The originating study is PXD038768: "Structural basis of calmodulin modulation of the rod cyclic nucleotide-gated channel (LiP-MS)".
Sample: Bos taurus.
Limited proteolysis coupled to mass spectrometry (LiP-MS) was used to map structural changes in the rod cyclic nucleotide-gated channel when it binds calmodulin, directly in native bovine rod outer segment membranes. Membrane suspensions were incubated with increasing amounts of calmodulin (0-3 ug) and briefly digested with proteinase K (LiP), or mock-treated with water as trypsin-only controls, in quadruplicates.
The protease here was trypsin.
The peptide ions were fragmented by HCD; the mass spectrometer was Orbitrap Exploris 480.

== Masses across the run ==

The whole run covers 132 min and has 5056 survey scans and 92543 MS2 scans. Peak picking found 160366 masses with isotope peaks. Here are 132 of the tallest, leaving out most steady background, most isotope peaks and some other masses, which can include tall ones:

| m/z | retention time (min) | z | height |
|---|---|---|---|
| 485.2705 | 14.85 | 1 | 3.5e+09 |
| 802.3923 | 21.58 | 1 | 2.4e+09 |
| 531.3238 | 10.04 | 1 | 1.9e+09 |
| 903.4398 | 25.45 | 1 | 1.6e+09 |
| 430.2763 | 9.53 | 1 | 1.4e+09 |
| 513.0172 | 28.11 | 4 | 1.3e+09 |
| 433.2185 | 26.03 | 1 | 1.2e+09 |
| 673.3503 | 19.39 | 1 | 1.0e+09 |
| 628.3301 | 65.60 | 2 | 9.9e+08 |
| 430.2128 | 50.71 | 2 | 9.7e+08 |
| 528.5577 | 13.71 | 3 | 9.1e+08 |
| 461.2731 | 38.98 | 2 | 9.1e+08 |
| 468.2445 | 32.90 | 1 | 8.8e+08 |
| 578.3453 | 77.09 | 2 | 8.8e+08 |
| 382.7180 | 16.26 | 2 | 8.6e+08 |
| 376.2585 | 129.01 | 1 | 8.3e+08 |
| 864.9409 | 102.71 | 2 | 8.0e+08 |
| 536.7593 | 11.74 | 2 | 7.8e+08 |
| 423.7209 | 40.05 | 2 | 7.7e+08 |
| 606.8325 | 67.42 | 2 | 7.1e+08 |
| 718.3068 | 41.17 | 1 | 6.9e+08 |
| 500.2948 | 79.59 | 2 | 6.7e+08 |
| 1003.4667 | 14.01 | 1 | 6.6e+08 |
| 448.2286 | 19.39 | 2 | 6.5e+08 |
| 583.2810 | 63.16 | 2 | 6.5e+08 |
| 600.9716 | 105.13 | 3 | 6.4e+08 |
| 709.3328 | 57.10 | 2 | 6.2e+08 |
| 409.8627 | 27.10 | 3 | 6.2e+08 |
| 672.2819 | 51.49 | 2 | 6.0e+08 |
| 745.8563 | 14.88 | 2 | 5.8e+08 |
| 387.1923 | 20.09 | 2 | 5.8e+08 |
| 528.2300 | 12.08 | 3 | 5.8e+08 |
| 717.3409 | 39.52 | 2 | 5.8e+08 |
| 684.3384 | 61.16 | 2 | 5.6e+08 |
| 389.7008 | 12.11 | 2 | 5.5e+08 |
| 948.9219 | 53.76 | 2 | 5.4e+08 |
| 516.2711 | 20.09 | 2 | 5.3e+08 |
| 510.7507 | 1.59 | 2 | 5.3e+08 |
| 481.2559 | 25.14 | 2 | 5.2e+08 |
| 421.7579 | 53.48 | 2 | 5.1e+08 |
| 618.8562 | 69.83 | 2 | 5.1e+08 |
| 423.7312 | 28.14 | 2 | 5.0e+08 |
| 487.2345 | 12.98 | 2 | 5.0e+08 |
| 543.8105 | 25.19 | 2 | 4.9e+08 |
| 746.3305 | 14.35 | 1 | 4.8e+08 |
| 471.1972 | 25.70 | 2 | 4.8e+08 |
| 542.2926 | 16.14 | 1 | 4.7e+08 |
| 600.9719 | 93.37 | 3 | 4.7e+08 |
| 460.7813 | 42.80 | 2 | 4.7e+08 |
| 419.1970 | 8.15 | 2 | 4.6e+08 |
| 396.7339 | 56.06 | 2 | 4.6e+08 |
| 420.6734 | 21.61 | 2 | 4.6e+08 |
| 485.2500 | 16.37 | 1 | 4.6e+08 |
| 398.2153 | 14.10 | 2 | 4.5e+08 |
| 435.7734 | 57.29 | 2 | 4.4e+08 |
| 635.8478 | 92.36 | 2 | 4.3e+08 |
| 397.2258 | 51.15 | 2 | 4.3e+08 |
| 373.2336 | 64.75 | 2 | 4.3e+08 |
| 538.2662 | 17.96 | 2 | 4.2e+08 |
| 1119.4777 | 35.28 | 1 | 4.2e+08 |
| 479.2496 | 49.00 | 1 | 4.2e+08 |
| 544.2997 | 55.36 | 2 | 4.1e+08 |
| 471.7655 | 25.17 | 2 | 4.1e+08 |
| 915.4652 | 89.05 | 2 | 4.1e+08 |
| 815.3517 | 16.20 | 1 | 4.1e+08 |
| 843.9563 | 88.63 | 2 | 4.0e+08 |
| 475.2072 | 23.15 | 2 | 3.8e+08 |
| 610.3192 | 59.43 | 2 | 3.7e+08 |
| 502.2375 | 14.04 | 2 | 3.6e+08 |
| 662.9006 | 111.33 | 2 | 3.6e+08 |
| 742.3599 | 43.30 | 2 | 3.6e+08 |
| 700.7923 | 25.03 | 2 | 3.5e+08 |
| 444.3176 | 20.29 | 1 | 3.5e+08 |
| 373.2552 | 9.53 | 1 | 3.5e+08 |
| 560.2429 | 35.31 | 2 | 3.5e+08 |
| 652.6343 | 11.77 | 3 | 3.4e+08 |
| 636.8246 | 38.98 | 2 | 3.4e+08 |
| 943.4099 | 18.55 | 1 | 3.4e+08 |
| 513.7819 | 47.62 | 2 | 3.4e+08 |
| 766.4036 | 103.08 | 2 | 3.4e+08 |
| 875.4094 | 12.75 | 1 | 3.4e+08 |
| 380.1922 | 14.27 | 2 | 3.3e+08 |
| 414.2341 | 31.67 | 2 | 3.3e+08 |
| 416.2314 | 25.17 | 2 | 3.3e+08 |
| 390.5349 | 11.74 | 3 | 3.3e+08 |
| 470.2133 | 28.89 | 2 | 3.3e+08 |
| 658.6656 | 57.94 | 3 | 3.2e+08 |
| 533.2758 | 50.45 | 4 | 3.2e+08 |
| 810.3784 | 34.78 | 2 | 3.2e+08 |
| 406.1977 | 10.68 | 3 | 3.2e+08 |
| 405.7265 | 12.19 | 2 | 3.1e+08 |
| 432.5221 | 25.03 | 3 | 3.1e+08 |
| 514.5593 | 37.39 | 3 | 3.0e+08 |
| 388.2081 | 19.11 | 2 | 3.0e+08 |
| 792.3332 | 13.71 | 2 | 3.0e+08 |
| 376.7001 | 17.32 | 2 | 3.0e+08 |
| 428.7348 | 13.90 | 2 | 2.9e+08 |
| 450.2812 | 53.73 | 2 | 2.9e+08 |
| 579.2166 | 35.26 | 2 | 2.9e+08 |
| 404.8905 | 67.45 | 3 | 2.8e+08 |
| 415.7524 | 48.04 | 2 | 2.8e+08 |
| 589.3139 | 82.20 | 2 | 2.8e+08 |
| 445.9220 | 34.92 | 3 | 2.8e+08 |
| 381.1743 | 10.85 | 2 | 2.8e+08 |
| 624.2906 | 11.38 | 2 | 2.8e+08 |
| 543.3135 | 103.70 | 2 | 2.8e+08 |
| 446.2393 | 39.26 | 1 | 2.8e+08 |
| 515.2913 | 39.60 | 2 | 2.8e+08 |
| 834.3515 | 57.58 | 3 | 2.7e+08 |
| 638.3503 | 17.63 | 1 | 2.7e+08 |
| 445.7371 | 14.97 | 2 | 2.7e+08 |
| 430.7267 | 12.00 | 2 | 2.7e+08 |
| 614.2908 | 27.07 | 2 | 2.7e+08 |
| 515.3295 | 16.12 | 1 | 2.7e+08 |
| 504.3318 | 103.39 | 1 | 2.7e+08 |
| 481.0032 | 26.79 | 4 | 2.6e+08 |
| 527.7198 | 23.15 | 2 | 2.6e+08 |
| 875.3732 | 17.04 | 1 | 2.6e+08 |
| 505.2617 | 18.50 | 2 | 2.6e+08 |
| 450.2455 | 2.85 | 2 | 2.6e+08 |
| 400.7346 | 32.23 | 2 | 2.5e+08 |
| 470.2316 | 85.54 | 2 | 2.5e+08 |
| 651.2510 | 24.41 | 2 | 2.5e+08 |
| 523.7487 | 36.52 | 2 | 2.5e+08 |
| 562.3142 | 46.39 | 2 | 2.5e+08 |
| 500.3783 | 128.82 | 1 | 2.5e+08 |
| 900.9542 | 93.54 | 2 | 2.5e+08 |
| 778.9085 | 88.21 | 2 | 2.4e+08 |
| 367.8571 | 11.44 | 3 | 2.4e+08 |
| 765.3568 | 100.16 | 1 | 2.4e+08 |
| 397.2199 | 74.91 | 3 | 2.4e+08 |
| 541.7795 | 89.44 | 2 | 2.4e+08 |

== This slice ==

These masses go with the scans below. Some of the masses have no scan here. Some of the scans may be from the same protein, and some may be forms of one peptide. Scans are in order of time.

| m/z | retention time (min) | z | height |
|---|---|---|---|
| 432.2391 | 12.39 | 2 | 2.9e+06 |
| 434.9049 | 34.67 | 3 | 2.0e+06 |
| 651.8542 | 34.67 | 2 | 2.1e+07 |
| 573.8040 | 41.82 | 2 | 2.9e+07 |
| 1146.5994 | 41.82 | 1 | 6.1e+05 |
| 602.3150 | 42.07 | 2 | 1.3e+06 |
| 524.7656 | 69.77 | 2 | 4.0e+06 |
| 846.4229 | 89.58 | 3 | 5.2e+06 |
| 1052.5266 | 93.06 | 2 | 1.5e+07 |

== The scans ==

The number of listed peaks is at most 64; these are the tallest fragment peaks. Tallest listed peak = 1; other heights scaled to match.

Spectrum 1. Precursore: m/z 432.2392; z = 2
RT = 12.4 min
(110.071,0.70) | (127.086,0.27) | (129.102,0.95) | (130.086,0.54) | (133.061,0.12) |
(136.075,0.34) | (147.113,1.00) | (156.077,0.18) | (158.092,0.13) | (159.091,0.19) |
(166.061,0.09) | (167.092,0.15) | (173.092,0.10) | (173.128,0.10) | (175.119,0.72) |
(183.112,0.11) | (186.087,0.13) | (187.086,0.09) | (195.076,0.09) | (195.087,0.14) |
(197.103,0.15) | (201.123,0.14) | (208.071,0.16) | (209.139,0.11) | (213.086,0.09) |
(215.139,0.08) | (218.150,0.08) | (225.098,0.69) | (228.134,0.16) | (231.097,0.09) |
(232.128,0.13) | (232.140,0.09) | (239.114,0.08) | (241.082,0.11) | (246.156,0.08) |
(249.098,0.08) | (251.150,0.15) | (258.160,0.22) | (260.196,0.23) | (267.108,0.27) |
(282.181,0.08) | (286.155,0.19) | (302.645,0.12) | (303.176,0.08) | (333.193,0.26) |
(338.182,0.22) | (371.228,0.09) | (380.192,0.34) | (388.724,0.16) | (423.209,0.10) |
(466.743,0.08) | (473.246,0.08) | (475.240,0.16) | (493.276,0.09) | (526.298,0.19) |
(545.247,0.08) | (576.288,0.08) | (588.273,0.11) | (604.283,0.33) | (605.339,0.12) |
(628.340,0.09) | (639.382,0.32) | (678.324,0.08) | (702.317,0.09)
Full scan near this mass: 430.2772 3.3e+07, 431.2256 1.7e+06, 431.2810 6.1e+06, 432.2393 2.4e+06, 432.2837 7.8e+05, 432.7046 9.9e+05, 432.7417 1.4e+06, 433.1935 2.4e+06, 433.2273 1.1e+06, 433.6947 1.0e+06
Leading candidate: SHLHEIK
Certainty: near certain
Runners-up: none found
Protein: carbonic anhydrase (CA14, E1BHD3)
Peak assignments: 147.113 = y1, 129.102 = y1-18, 110.071 = H immonium, 225.098 = b2, 130.086 = y1-17, 380.192 = LHE internal, 604.283 = b5, 639.382 = y5, 260.196 = y2, 338.182 = b3, 526.298 = y4, 475.240 = b4, 388.724 = y6^2, 197.103 = a2, 302.645 = b5^2, 371.228 = y3-18, 493.276 = LHEI internal, 576.288 = a5

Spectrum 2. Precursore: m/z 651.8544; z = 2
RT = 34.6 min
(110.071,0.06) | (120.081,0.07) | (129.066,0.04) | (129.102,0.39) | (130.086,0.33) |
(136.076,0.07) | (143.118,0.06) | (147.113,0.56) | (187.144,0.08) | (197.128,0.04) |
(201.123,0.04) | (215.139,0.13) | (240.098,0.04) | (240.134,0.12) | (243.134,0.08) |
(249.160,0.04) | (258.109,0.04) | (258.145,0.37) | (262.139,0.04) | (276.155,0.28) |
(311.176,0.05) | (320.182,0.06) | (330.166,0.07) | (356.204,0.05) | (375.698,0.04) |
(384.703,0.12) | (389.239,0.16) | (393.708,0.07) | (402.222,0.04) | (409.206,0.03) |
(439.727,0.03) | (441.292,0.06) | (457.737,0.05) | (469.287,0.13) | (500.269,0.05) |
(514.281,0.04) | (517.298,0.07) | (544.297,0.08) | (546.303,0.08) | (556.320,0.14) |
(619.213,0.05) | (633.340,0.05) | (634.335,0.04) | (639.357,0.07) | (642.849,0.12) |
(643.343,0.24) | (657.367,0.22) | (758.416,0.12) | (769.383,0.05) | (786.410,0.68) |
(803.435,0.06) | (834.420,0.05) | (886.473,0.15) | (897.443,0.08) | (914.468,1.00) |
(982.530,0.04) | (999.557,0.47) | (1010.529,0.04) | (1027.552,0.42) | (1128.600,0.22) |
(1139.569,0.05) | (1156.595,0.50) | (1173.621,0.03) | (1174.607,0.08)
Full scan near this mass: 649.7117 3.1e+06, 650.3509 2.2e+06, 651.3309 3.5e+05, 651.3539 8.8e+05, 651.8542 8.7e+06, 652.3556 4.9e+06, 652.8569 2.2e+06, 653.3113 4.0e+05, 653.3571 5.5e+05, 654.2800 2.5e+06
Leading candidate: RAQISTEQLEK
Certainty: near certain
Runners-up: none found
Protein: carbonic anhydrase (CA14, E1BHD3)
Peak assignments: 914.468 = b8, 786.410 = b7, 147.113 = y1, 1156.595 = b10, 999.557 = a9, 1027.552 = b9, 129.102 = y1-18, 258.145 = y2-18, 130.086 = y1-17, 276.155 = y2, 643.343 = precursor-17^2, 1128.600 = a10, 657.367 = b6, 389.239 = y3, 886.473 = a8, 556.320 = b5, 469.287 = b4, 215.139 = LE-28 internal, 642.849 = precursor-18^2, 384.703 = b7-18^2, 758.416 = a7, 243.134 = LE internal, 897.443 = b8-17, 393.708 = b7^2, 639.357 = b6-18, 517.298 = y4, 320.182 = b6-18^2, 441.292 = a4, 500.269 = y4-17, 834.420 = y7, 457.737 = b8^2, 1139.569 = b10-17, 769.383 = b7-17, 356.204 = b3, 258.109 = EQ internal, 514.281 = b9^2, 240.098 = EQ-18 internal, 1010.529 = b9-17, 201.123 = IS internal

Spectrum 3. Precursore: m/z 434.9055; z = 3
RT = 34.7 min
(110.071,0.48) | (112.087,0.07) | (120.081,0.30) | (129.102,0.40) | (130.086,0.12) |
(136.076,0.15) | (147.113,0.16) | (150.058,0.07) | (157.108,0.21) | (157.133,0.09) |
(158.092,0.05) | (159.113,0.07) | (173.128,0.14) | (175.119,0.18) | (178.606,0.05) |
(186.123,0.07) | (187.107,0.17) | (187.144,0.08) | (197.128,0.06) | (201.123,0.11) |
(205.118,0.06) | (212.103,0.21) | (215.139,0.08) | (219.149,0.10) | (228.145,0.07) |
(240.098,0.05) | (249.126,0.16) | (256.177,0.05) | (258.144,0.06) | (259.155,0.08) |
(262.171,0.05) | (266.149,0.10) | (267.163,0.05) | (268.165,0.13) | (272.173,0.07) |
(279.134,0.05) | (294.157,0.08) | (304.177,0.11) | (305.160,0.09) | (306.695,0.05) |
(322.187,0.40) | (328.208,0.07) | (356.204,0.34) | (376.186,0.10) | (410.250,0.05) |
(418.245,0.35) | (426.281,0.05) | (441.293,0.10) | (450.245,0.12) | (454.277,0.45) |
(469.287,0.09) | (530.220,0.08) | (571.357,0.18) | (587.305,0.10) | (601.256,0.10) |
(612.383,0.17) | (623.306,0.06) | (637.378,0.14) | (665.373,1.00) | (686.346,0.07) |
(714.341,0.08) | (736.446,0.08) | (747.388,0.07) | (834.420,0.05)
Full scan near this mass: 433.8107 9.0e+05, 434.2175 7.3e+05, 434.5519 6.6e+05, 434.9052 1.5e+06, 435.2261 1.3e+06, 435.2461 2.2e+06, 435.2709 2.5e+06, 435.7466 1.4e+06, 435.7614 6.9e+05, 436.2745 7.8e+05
The same neutral mass as scan 2, at another charge and at about the same time. Recurring here: scan 2's b3, b4, y1 and y7.
Leading candidate: RAQISTEQLEK
Certainty: very likely
Runners-up: none found
Protein: carbonic anhydrase (CA14, E1BHD3)
Peak assignments: 129.102 = y1-18, 356.204 = b3, 147.113 = y1, 130.086 = y1-17, 441.293 = a4, 469.287 = b4, 259.155 = y4^2, 112.087 = R-17 immonium, 328.208 = a3, 747.388 = y6, 228.145 = b2, 258.144 = y2-18, 178.606 = b3^2, 834.420 = y7

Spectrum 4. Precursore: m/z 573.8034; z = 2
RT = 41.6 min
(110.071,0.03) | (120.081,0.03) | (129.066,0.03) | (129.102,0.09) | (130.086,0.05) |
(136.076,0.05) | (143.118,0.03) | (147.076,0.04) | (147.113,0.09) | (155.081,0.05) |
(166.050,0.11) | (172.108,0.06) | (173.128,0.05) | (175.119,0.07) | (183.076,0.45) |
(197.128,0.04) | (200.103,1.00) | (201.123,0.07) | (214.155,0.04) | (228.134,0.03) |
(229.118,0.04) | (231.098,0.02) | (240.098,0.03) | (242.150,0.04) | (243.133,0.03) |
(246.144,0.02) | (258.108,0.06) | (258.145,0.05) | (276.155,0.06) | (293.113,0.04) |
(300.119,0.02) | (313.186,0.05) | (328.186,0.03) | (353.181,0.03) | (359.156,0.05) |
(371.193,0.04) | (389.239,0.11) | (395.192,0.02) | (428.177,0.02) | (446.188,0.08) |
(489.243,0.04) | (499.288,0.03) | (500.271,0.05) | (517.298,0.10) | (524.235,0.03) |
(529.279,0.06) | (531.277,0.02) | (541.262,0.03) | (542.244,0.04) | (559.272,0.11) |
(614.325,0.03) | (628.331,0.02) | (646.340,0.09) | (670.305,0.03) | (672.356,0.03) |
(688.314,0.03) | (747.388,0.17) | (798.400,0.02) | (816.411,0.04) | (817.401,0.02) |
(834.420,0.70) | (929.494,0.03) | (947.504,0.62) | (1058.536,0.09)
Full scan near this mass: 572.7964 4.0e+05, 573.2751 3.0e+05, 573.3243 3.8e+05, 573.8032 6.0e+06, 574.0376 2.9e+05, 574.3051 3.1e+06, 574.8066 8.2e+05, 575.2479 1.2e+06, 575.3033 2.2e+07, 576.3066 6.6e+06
Compared with scan 2, the neutral mass is about 156.10 Da lighter. Recurring here: scan 2's y1, y2, y3, y4 and y7. Moved by the same mass: scan 2's b3 to 200.103 (b2 here), b4 to 313.186 (b3 here).
Leading candidate: AQISTEQLEK
Certainty: near certain
Runners-up: none found
Protein: carbonic anhydrase (CA14, E1BHD3)
Peak assignments: 200.103 = b2, 834.420 = y7, 947.504 = y8, 183.076 = b2-17, 747.388 = y6, 389.239 = y3, 517.298 = y4, 1058.536 = y9-17, 129.102 = y1-18, 147.113 = y1, 646.340 = y5, 446.188 = STEQ internal, 201.123 = IS internal, 258.108 = EQ internal, 529.279 = y9-18^2, 276.155 = y2, 172.108 = a2, 258.145 = y2-18, 313.186 = b3, 130.086 = y1-17, 359.156 = TEQ internal, 500.271 = y4-17, 173.128 = IS-28 internal, 214.155 = QI-28 internal, 816.411 = y7-18, 371.193 = EQL internal, 242.150 = QI internal, 240.098 = EQ-18 internal, 929.494 = y8-18, 353.181 = EQL-18 internal, 499.288 = y4-18, 243.133 = LE internal, 231.098 = TE internal, 628.331 = y5-18

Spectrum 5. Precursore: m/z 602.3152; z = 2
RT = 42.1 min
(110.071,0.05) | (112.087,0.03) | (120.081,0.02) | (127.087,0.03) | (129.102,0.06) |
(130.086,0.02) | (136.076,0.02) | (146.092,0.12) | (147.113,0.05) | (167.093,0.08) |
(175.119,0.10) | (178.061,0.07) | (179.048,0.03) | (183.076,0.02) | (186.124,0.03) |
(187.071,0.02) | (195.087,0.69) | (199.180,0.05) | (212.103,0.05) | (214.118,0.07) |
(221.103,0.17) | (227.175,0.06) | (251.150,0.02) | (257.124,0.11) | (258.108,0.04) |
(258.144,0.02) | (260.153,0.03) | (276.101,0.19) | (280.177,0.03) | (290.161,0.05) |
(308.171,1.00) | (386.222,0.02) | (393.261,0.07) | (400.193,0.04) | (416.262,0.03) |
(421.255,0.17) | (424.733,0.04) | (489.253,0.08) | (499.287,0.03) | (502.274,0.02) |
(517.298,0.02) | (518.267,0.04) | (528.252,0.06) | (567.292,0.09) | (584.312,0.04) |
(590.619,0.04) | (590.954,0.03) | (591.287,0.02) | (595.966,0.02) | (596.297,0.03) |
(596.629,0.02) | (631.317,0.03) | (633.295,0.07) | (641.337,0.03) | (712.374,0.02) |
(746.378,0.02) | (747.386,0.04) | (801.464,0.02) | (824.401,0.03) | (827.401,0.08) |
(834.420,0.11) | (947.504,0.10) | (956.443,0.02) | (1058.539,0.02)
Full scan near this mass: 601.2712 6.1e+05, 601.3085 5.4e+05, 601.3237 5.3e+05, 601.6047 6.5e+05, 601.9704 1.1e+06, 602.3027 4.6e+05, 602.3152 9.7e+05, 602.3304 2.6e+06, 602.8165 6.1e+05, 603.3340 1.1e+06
Leading candidate: [Carbamidomethyl]-AQISTEQLEK
Certainty: toss-up
Runners-up: none found
Protein: carbonic anhydrase (CA14, E1BHD3), if the peptide is right
Peak assignments: 834.420 = y7, 257.124 = b2, 947.504 = y8, 129.102 = y1-18, 147.113 = y1, 747.386 = y6, 499.287 = y4-18, 258.144 = y2-18, 1058.539 = y9-17, 130.086 = y1-17, 517.298 = y4

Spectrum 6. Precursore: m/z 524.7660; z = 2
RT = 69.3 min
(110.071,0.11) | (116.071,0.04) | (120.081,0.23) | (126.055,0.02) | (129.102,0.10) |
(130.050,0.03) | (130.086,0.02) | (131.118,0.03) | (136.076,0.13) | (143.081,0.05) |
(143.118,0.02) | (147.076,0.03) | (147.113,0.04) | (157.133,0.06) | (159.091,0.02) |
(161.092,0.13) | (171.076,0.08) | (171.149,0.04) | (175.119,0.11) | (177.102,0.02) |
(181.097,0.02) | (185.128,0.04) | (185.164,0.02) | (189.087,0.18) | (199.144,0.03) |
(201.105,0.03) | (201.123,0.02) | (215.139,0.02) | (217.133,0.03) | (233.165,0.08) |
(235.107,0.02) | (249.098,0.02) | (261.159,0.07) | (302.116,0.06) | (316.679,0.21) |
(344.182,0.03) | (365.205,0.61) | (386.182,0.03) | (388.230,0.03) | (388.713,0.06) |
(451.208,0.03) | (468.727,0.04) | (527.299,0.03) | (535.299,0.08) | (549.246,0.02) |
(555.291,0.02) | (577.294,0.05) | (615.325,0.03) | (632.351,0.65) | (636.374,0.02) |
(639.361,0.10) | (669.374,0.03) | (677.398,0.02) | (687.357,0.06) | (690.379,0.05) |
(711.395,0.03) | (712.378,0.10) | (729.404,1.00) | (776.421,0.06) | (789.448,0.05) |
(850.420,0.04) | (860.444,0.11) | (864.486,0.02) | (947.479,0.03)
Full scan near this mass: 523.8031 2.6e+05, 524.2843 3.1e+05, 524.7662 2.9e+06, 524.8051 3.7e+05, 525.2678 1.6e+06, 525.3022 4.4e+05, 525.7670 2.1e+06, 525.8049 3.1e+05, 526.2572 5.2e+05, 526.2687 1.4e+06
Leading candidate: TSMPPFNVR
Certainty: near certain
Runners-up: none found
Protein: carbonic anhydrase (CA14, E1BHD3)
Peak assignments: 729.404 = y6, 632.351 = y5, 365.205 = y6^2, 120.081 = F immonium, 316.679 = y5^2, 189.087 = b2, 161.092 = a2, 175.119 = y1, 860.444 = y7, 712.378 = y6-17, 171.076 = b2-18, 535.299 = y4, 302.116 = b3-18, 388.230 = y3, 615.325 = y5-17, 947.479 = y8, 555.291 = PPFNV internal

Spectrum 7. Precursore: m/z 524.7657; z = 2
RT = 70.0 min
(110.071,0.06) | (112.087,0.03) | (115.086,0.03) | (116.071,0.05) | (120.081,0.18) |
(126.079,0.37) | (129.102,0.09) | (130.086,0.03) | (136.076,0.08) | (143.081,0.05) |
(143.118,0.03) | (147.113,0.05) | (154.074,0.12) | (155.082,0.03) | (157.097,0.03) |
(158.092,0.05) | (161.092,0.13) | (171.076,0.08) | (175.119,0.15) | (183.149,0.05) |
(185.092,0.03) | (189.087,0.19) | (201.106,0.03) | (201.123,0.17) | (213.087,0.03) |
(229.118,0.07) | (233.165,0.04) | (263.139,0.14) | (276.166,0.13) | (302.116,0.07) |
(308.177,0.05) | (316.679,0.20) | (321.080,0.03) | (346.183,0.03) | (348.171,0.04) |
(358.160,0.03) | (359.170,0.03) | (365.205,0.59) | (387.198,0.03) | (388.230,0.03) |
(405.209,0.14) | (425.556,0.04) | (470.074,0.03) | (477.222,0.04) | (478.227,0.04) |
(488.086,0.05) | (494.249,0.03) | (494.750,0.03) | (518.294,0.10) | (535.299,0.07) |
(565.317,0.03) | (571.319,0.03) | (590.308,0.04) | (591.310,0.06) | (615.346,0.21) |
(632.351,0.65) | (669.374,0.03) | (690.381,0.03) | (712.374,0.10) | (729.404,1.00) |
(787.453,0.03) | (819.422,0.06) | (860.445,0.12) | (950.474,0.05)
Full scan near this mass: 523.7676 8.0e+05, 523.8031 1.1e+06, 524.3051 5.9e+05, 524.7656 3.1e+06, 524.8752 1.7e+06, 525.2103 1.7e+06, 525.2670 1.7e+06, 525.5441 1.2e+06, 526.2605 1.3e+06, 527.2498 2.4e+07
The same precursor as scan 6. Shared peaks include scan 6's y1, y3, y4, y5, y5^2, y6, y6^2 and y7.
Leading candidate: TSMPPFNVR
Certainty: near certain
Runners-up: none found
Protein: carbonic anhydrase (CA14, E1BHD3)
Peak assignments: 729.404 = y6, 632.351 = y5, 365.205 = y6^2, 316.679 = y5^2, 189.087 = b2, 120.081 = F immonium, 175.119 = y1, 161.092 = a2, 860.445 = y7, 712.374 = y6-17, 171.076 = b2-18, 535.299 = y4, 302.116 = b3-18, 158.092 = y1-17, 359.170 = PFN internal, 112.087 = R-17 immonium, 388.230 = y3
Probable co-eluting peptide: DIEVIMGGGR [z=2] - 229.118 = b2, 346.183 = y4, 358.160 = b3, 477.222 = y5, 590.308 = y6

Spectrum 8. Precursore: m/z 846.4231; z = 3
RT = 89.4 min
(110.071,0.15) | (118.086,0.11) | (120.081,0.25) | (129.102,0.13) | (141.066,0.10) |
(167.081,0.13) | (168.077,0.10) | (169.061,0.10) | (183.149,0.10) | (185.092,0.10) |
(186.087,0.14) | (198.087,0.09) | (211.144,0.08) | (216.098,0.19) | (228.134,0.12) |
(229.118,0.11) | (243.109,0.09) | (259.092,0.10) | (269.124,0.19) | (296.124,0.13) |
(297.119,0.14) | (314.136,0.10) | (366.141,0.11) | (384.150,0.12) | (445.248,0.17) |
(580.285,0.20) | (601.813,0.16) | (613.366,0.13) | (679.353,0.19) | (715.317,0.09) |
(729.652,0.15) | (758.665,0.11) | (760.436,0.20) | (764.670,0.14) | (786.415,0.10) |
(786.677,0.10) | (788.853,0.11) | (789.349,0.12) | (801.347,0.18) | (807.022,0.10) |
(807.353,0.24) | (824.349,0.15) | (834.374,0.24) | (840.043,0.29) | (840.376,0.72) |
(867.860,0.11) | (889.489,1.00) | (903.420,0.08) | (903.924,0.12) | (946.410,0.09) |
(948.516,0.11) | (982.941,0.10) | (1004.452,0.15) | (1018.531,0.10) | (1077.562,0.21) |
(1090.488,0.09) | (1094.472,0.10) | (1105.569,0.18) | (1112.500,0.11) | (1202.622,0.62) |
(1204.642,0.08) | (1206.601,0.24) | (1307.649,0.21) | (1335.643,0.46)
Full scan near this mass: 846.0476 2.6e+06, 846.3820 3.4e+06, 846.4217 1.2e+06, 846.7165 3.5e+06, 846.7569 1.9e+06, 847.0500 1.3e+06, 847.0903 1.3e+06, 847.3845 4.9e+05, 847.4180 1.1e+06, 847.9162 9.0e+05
Leading candidate: LRETLFSTEEEPSEPLVQNYR
Certainty: near certain
Runners-up: none found
Protein: carbonic anhydrase (CA14, E1BHD3)
Peak assignments: 889.489 = y7, 1202.622 = y10, 1335.643 = b11, 120.081 = F immonium, 1206.601 = b10, 1307.649 = a11, 1077.562 = b9, 580.285 = y4, 760.436 = b6, 679.353 = y5, 1105.569 = y9, 445.248 = y7^2, 601.813 = y10^2, 296.124 = EPS-18 internal, 613.366 = b5, 948.516 = b8, 1018.531 = y8, 314.136 = EPS internal

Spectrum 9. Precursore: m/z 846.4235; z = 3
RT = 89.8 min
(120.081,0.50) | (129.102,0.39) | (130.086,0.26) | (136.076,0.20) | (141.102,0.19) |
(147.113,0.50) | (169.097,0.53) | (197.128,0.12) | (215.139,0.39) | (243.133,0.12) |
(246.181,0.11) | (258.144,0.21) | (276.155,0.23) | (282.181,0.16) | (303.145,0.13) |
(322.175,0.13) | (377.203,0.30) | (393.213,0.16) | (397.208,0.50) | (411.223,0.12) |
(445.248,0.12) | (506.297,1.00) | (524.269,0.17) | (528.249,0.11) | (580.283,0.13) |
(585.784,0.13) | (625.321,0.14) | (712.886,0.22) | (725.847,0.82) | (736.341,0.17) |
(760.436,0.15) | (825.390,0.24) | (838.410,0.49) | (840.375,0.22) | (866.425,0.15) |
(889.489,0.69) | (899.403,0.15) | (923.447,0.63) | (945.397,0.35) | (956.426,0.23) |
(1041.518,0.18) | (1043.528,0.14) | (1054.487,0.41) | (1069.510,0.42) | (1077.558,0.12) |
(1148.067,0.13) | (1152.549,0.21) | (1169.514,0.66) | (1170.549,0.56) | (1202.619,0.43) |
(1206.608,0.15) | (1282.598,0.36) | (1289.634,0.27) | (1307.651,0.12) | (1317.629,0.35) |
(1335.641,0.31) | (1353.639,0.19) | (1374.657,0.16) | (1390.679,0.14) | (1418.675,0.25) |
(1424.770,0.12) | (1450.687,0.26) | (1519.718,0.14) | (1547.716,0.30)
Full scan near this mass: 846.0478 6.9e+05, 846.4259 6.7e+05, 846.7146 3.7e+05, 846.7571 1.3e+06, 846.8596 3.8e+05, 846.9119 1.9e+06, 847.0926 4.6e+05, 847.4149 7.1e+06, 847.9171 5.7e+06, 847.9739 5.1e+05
Same precursor as scan 8 and at about the same time. The peaks in common include scan 8's b6, b9, b10, b11, y4, y7, y7^2 and y10.
Leading candidate: LRETLFSTEEEPSEPLVQNYR
Certainty: very likely
Runners-up: none found
Protein: carbonic anhydrase (CA14, E1BHD3)
Peak assignments: 889.489 = y7, 120.081 = F immonium, 1202.619 = y10, 1317.629 = b11-18, 1335.641 = b11, 136.076 = Y immonium, 760.436 = b6, 1206.608 = b10, 1043.528 = b18^2, 1519.718 = b13, 580.283 = y4, 1077.558 = b9, 1307.651 = a11, 445.248 = y7^2
Probable co-eluting peptide: YRWTEYGLTFTEK [z=2] - 147.113 = y1, 276.155 = y2, 377.203 = y3, 524.269 = y4, 625.321 = y5, 736.341 = b5, 899.403 = b6, 956.426 = b7, 1069.510 = b8, 1374.657 = y11, 1418.675 = b11, 1547.716 = b12

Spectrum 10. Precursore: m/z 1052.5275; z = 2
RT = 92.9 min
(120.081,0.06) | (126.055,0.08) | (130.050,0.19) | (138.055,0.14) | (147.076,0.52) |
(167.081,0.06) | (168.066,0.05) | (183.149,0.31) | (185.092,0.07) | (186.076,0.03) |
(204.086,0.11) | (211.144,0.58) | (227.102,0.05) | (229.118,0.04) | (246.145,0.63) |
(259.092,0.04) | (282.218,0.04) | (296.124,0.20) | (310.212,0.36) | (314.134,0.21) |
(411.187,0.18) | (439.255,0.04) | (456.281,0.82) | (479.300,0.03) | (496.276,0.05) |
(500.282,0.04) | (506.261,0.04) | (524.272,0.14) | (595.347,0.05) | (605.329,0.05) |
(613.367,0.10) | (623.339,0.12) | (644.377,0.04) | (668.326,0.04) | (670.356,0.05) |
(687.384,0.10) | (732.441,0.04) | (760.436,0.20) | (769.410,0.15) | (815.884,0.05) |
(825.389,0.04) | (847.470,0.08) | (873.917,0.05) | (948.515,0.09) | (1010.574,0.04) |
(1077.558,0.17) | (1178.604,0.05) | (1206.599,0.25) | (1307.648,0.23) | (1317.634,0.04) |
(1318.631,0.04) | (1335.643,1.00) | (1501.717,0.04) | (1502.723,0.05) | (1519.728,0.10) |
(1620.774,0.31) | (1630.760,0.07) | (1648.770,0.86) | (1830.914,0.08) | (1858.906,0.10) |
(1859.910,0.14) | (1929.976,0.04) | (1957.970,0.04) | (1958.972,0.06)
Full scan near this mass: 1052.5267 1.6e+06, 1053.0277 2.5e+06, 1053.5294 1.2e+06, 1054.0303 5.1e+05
Compared with scan 8, this peptide measures about 433.21 Da lighter. Recurring here: scan 8's b5, b6, b8, b9, b10 and b11. Moved by the same mass: scan 8's y4 to 147.076 (y1 here), y5 to 246.145 (y2 here), y7 to 456.281 (y4 here), y10 to 769.410 (y7 here).
Leading candidate: LRETLFSTEEEPSEPLVQ
Certainty: near certain
Runners-up: none found
Protein: carbonic anhydrase (CA14, E1BHD3)
Peak assignments: 1335.643 = b11, 1648.770 = b14, 456.281 = y4, 246.145 = y2, 211.144 = PL internal, 147.076 = y1, 310.212 = PLV internal, 183.149 = PL-28 internal, 1620.774 = a14, 1206.599 = b10, 1307.648 = a11, 314.134 = EPS internal, 760.436 = b6, 296.124 = EPS-18 internal, 130.050 = y1-17, 411.187 = PSEP internal, 1077.558 = b9, 769.410 = y7, 1859.910 = b16+i, 524.272 = PSEPL internal, 623.339 = PSEPLV internal, 613.367 = b5, 1519.728 = b13, 1858.906 = b16, 948.515 = b8, 1830.914 = a16, 847.470 = b7, 185.092 = PS internal, 1630.760 = b14-18, 167.081 = PS-18 internal, 1958.972 = b17+i, 120.081 = F immonium, 227.102 = EP internal, 1178.604 = a10, 815.884 = b14-18^2, 1502.723 = b13-18+i, 259.092 = EE internal, 229.118 = y2-17, 500.282 = b4, 732.441 = a6, 439.255 = y4-17, 1501.717 = b13-18, 1929.976 = a17, 1318.631 = b11-18+i, 1957.970 = b17, 1317.634 = b11-18, 668.326 = b11^2

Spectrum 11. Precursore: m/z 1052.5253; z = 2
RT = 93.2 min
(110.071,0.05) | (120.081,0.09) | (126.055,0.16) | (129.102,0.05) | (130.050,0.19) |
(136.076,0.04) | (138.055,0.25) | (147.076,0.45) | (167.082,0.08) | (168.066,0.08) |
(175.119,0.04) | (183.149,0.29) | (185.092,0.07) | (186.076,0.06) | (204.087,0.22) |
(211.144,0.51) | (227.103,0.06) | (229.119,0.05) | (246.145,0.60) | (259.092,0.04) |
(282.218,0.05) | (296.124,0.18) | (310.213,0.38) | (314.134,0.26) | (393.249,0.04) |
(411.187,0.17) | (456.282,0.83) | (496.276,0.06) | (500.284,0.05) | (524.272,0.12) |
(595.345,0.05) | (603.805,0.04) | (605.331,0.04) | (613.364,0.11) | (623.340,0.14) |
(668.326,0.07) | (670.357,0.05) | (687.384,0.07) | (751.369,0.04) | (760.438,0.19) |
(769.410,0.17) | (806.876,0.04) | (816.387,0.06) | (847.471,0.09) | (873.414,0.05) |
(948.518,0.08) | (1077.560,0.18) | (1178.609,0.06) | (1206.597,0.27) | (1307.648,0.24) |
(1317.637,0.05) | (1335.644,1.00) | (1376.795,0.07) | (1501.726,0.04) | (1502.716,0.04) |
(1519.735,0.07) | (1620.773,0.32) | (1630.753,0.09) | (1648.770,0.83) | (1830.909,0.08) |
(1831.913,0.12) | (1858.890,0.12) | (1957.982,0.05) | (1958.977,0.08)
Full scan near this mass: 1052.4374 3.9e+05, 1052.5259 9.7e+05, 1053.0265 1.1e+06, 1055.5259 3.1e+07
Same precursor as scan 10 and at about the same time. Recurring here: scan 10's b13, b14, b16, b17, y1, y2, y4 and y7.
Leading candidate: LRETLFSTEEEPSEPLVQ
Certainty: near certain
Runners-up: none found
Protein: carbonic anhydrase (CA14, E1BHD3)
Peak assignments: 1335.644 = b11, 456.282 = y4, 1648.770 = b14, 246.145 = y2, 211.144 = PL internal, 147.076 = y1, 310.213 = PLV internal, 1620.773 = a14, 183.149 = PL-28 internal, 1206.597 = b10, 314.134 = EPS internal, 1307.648 = a11, 760.438 = b6, 130.050 = y1-17, 296.124 = EPS-18 internal, 1077.560 = b9, 769.410 = y7, 411.187 = PSEP internal, 623.340 = PSEPLV internal, 524.272 = PSEPL internal, 1858.890 = b16, 1831.913 = a16+i, 613.364 = b5, 1630.753 = b14-18, 120.081 = F immonium, 847.471 = b7, 1830.909 = a16, 1958.977 = b17+i, 948.518 = b8, 167.082 = PS-18 internal, 1519.735 = b13, 185.092 = PS internal, 668.326 = b11^2, 1178.609 = a10, 227.103 = EP internal, 229.119 = y2-17, 500.284 = b4, 1957.982 = b17, 873.414 = b15^2, 1317.637 = b11-18, 1502.716 = b13-17, 603.805 = b10^2, 751.369 = b13-18^2, 259.092 = EE internal, 1501.726 = b13-18

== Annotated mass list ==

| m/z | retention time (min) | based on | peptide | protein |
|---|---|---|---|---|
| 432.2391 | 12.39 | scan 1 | SHLHEIK | CA14 |
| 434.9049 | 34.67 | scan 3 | RAQISTEQLEK | CA14 |
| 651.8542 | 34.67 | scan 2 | RAQISTEQLEK | CA14 |
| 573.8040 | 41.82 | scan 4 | AQISTEQLEK | CA14 |
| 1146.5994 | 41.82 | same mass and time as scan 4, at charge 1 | AQISTEQLEK | CA14 |
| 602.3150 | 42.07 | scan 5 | [Carbamidomethyl]-AQISTEQLEK (only a guess) | CA14, if the peptide is right |
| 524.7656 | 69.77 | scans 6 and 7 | TSMPPFNVR | CA14 |
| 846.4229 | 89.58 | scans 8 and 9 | LRETLFSTEEEPSEPLVQNYR | CA14 |
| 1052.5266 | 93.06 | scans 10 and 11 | LRETLFSTEEEPSEPLVQ | CA14 |

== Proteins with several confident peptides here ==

- Scans 1, 2, 3, 4, 6, 7, 8, 9, 10 and 11: 6 peptides of carbonic anhydrase (CA14, E1BHD3). These scans cover residues 179-185, 191-199 and 233-264 of its 329 residues. Scan 5 may belong here too.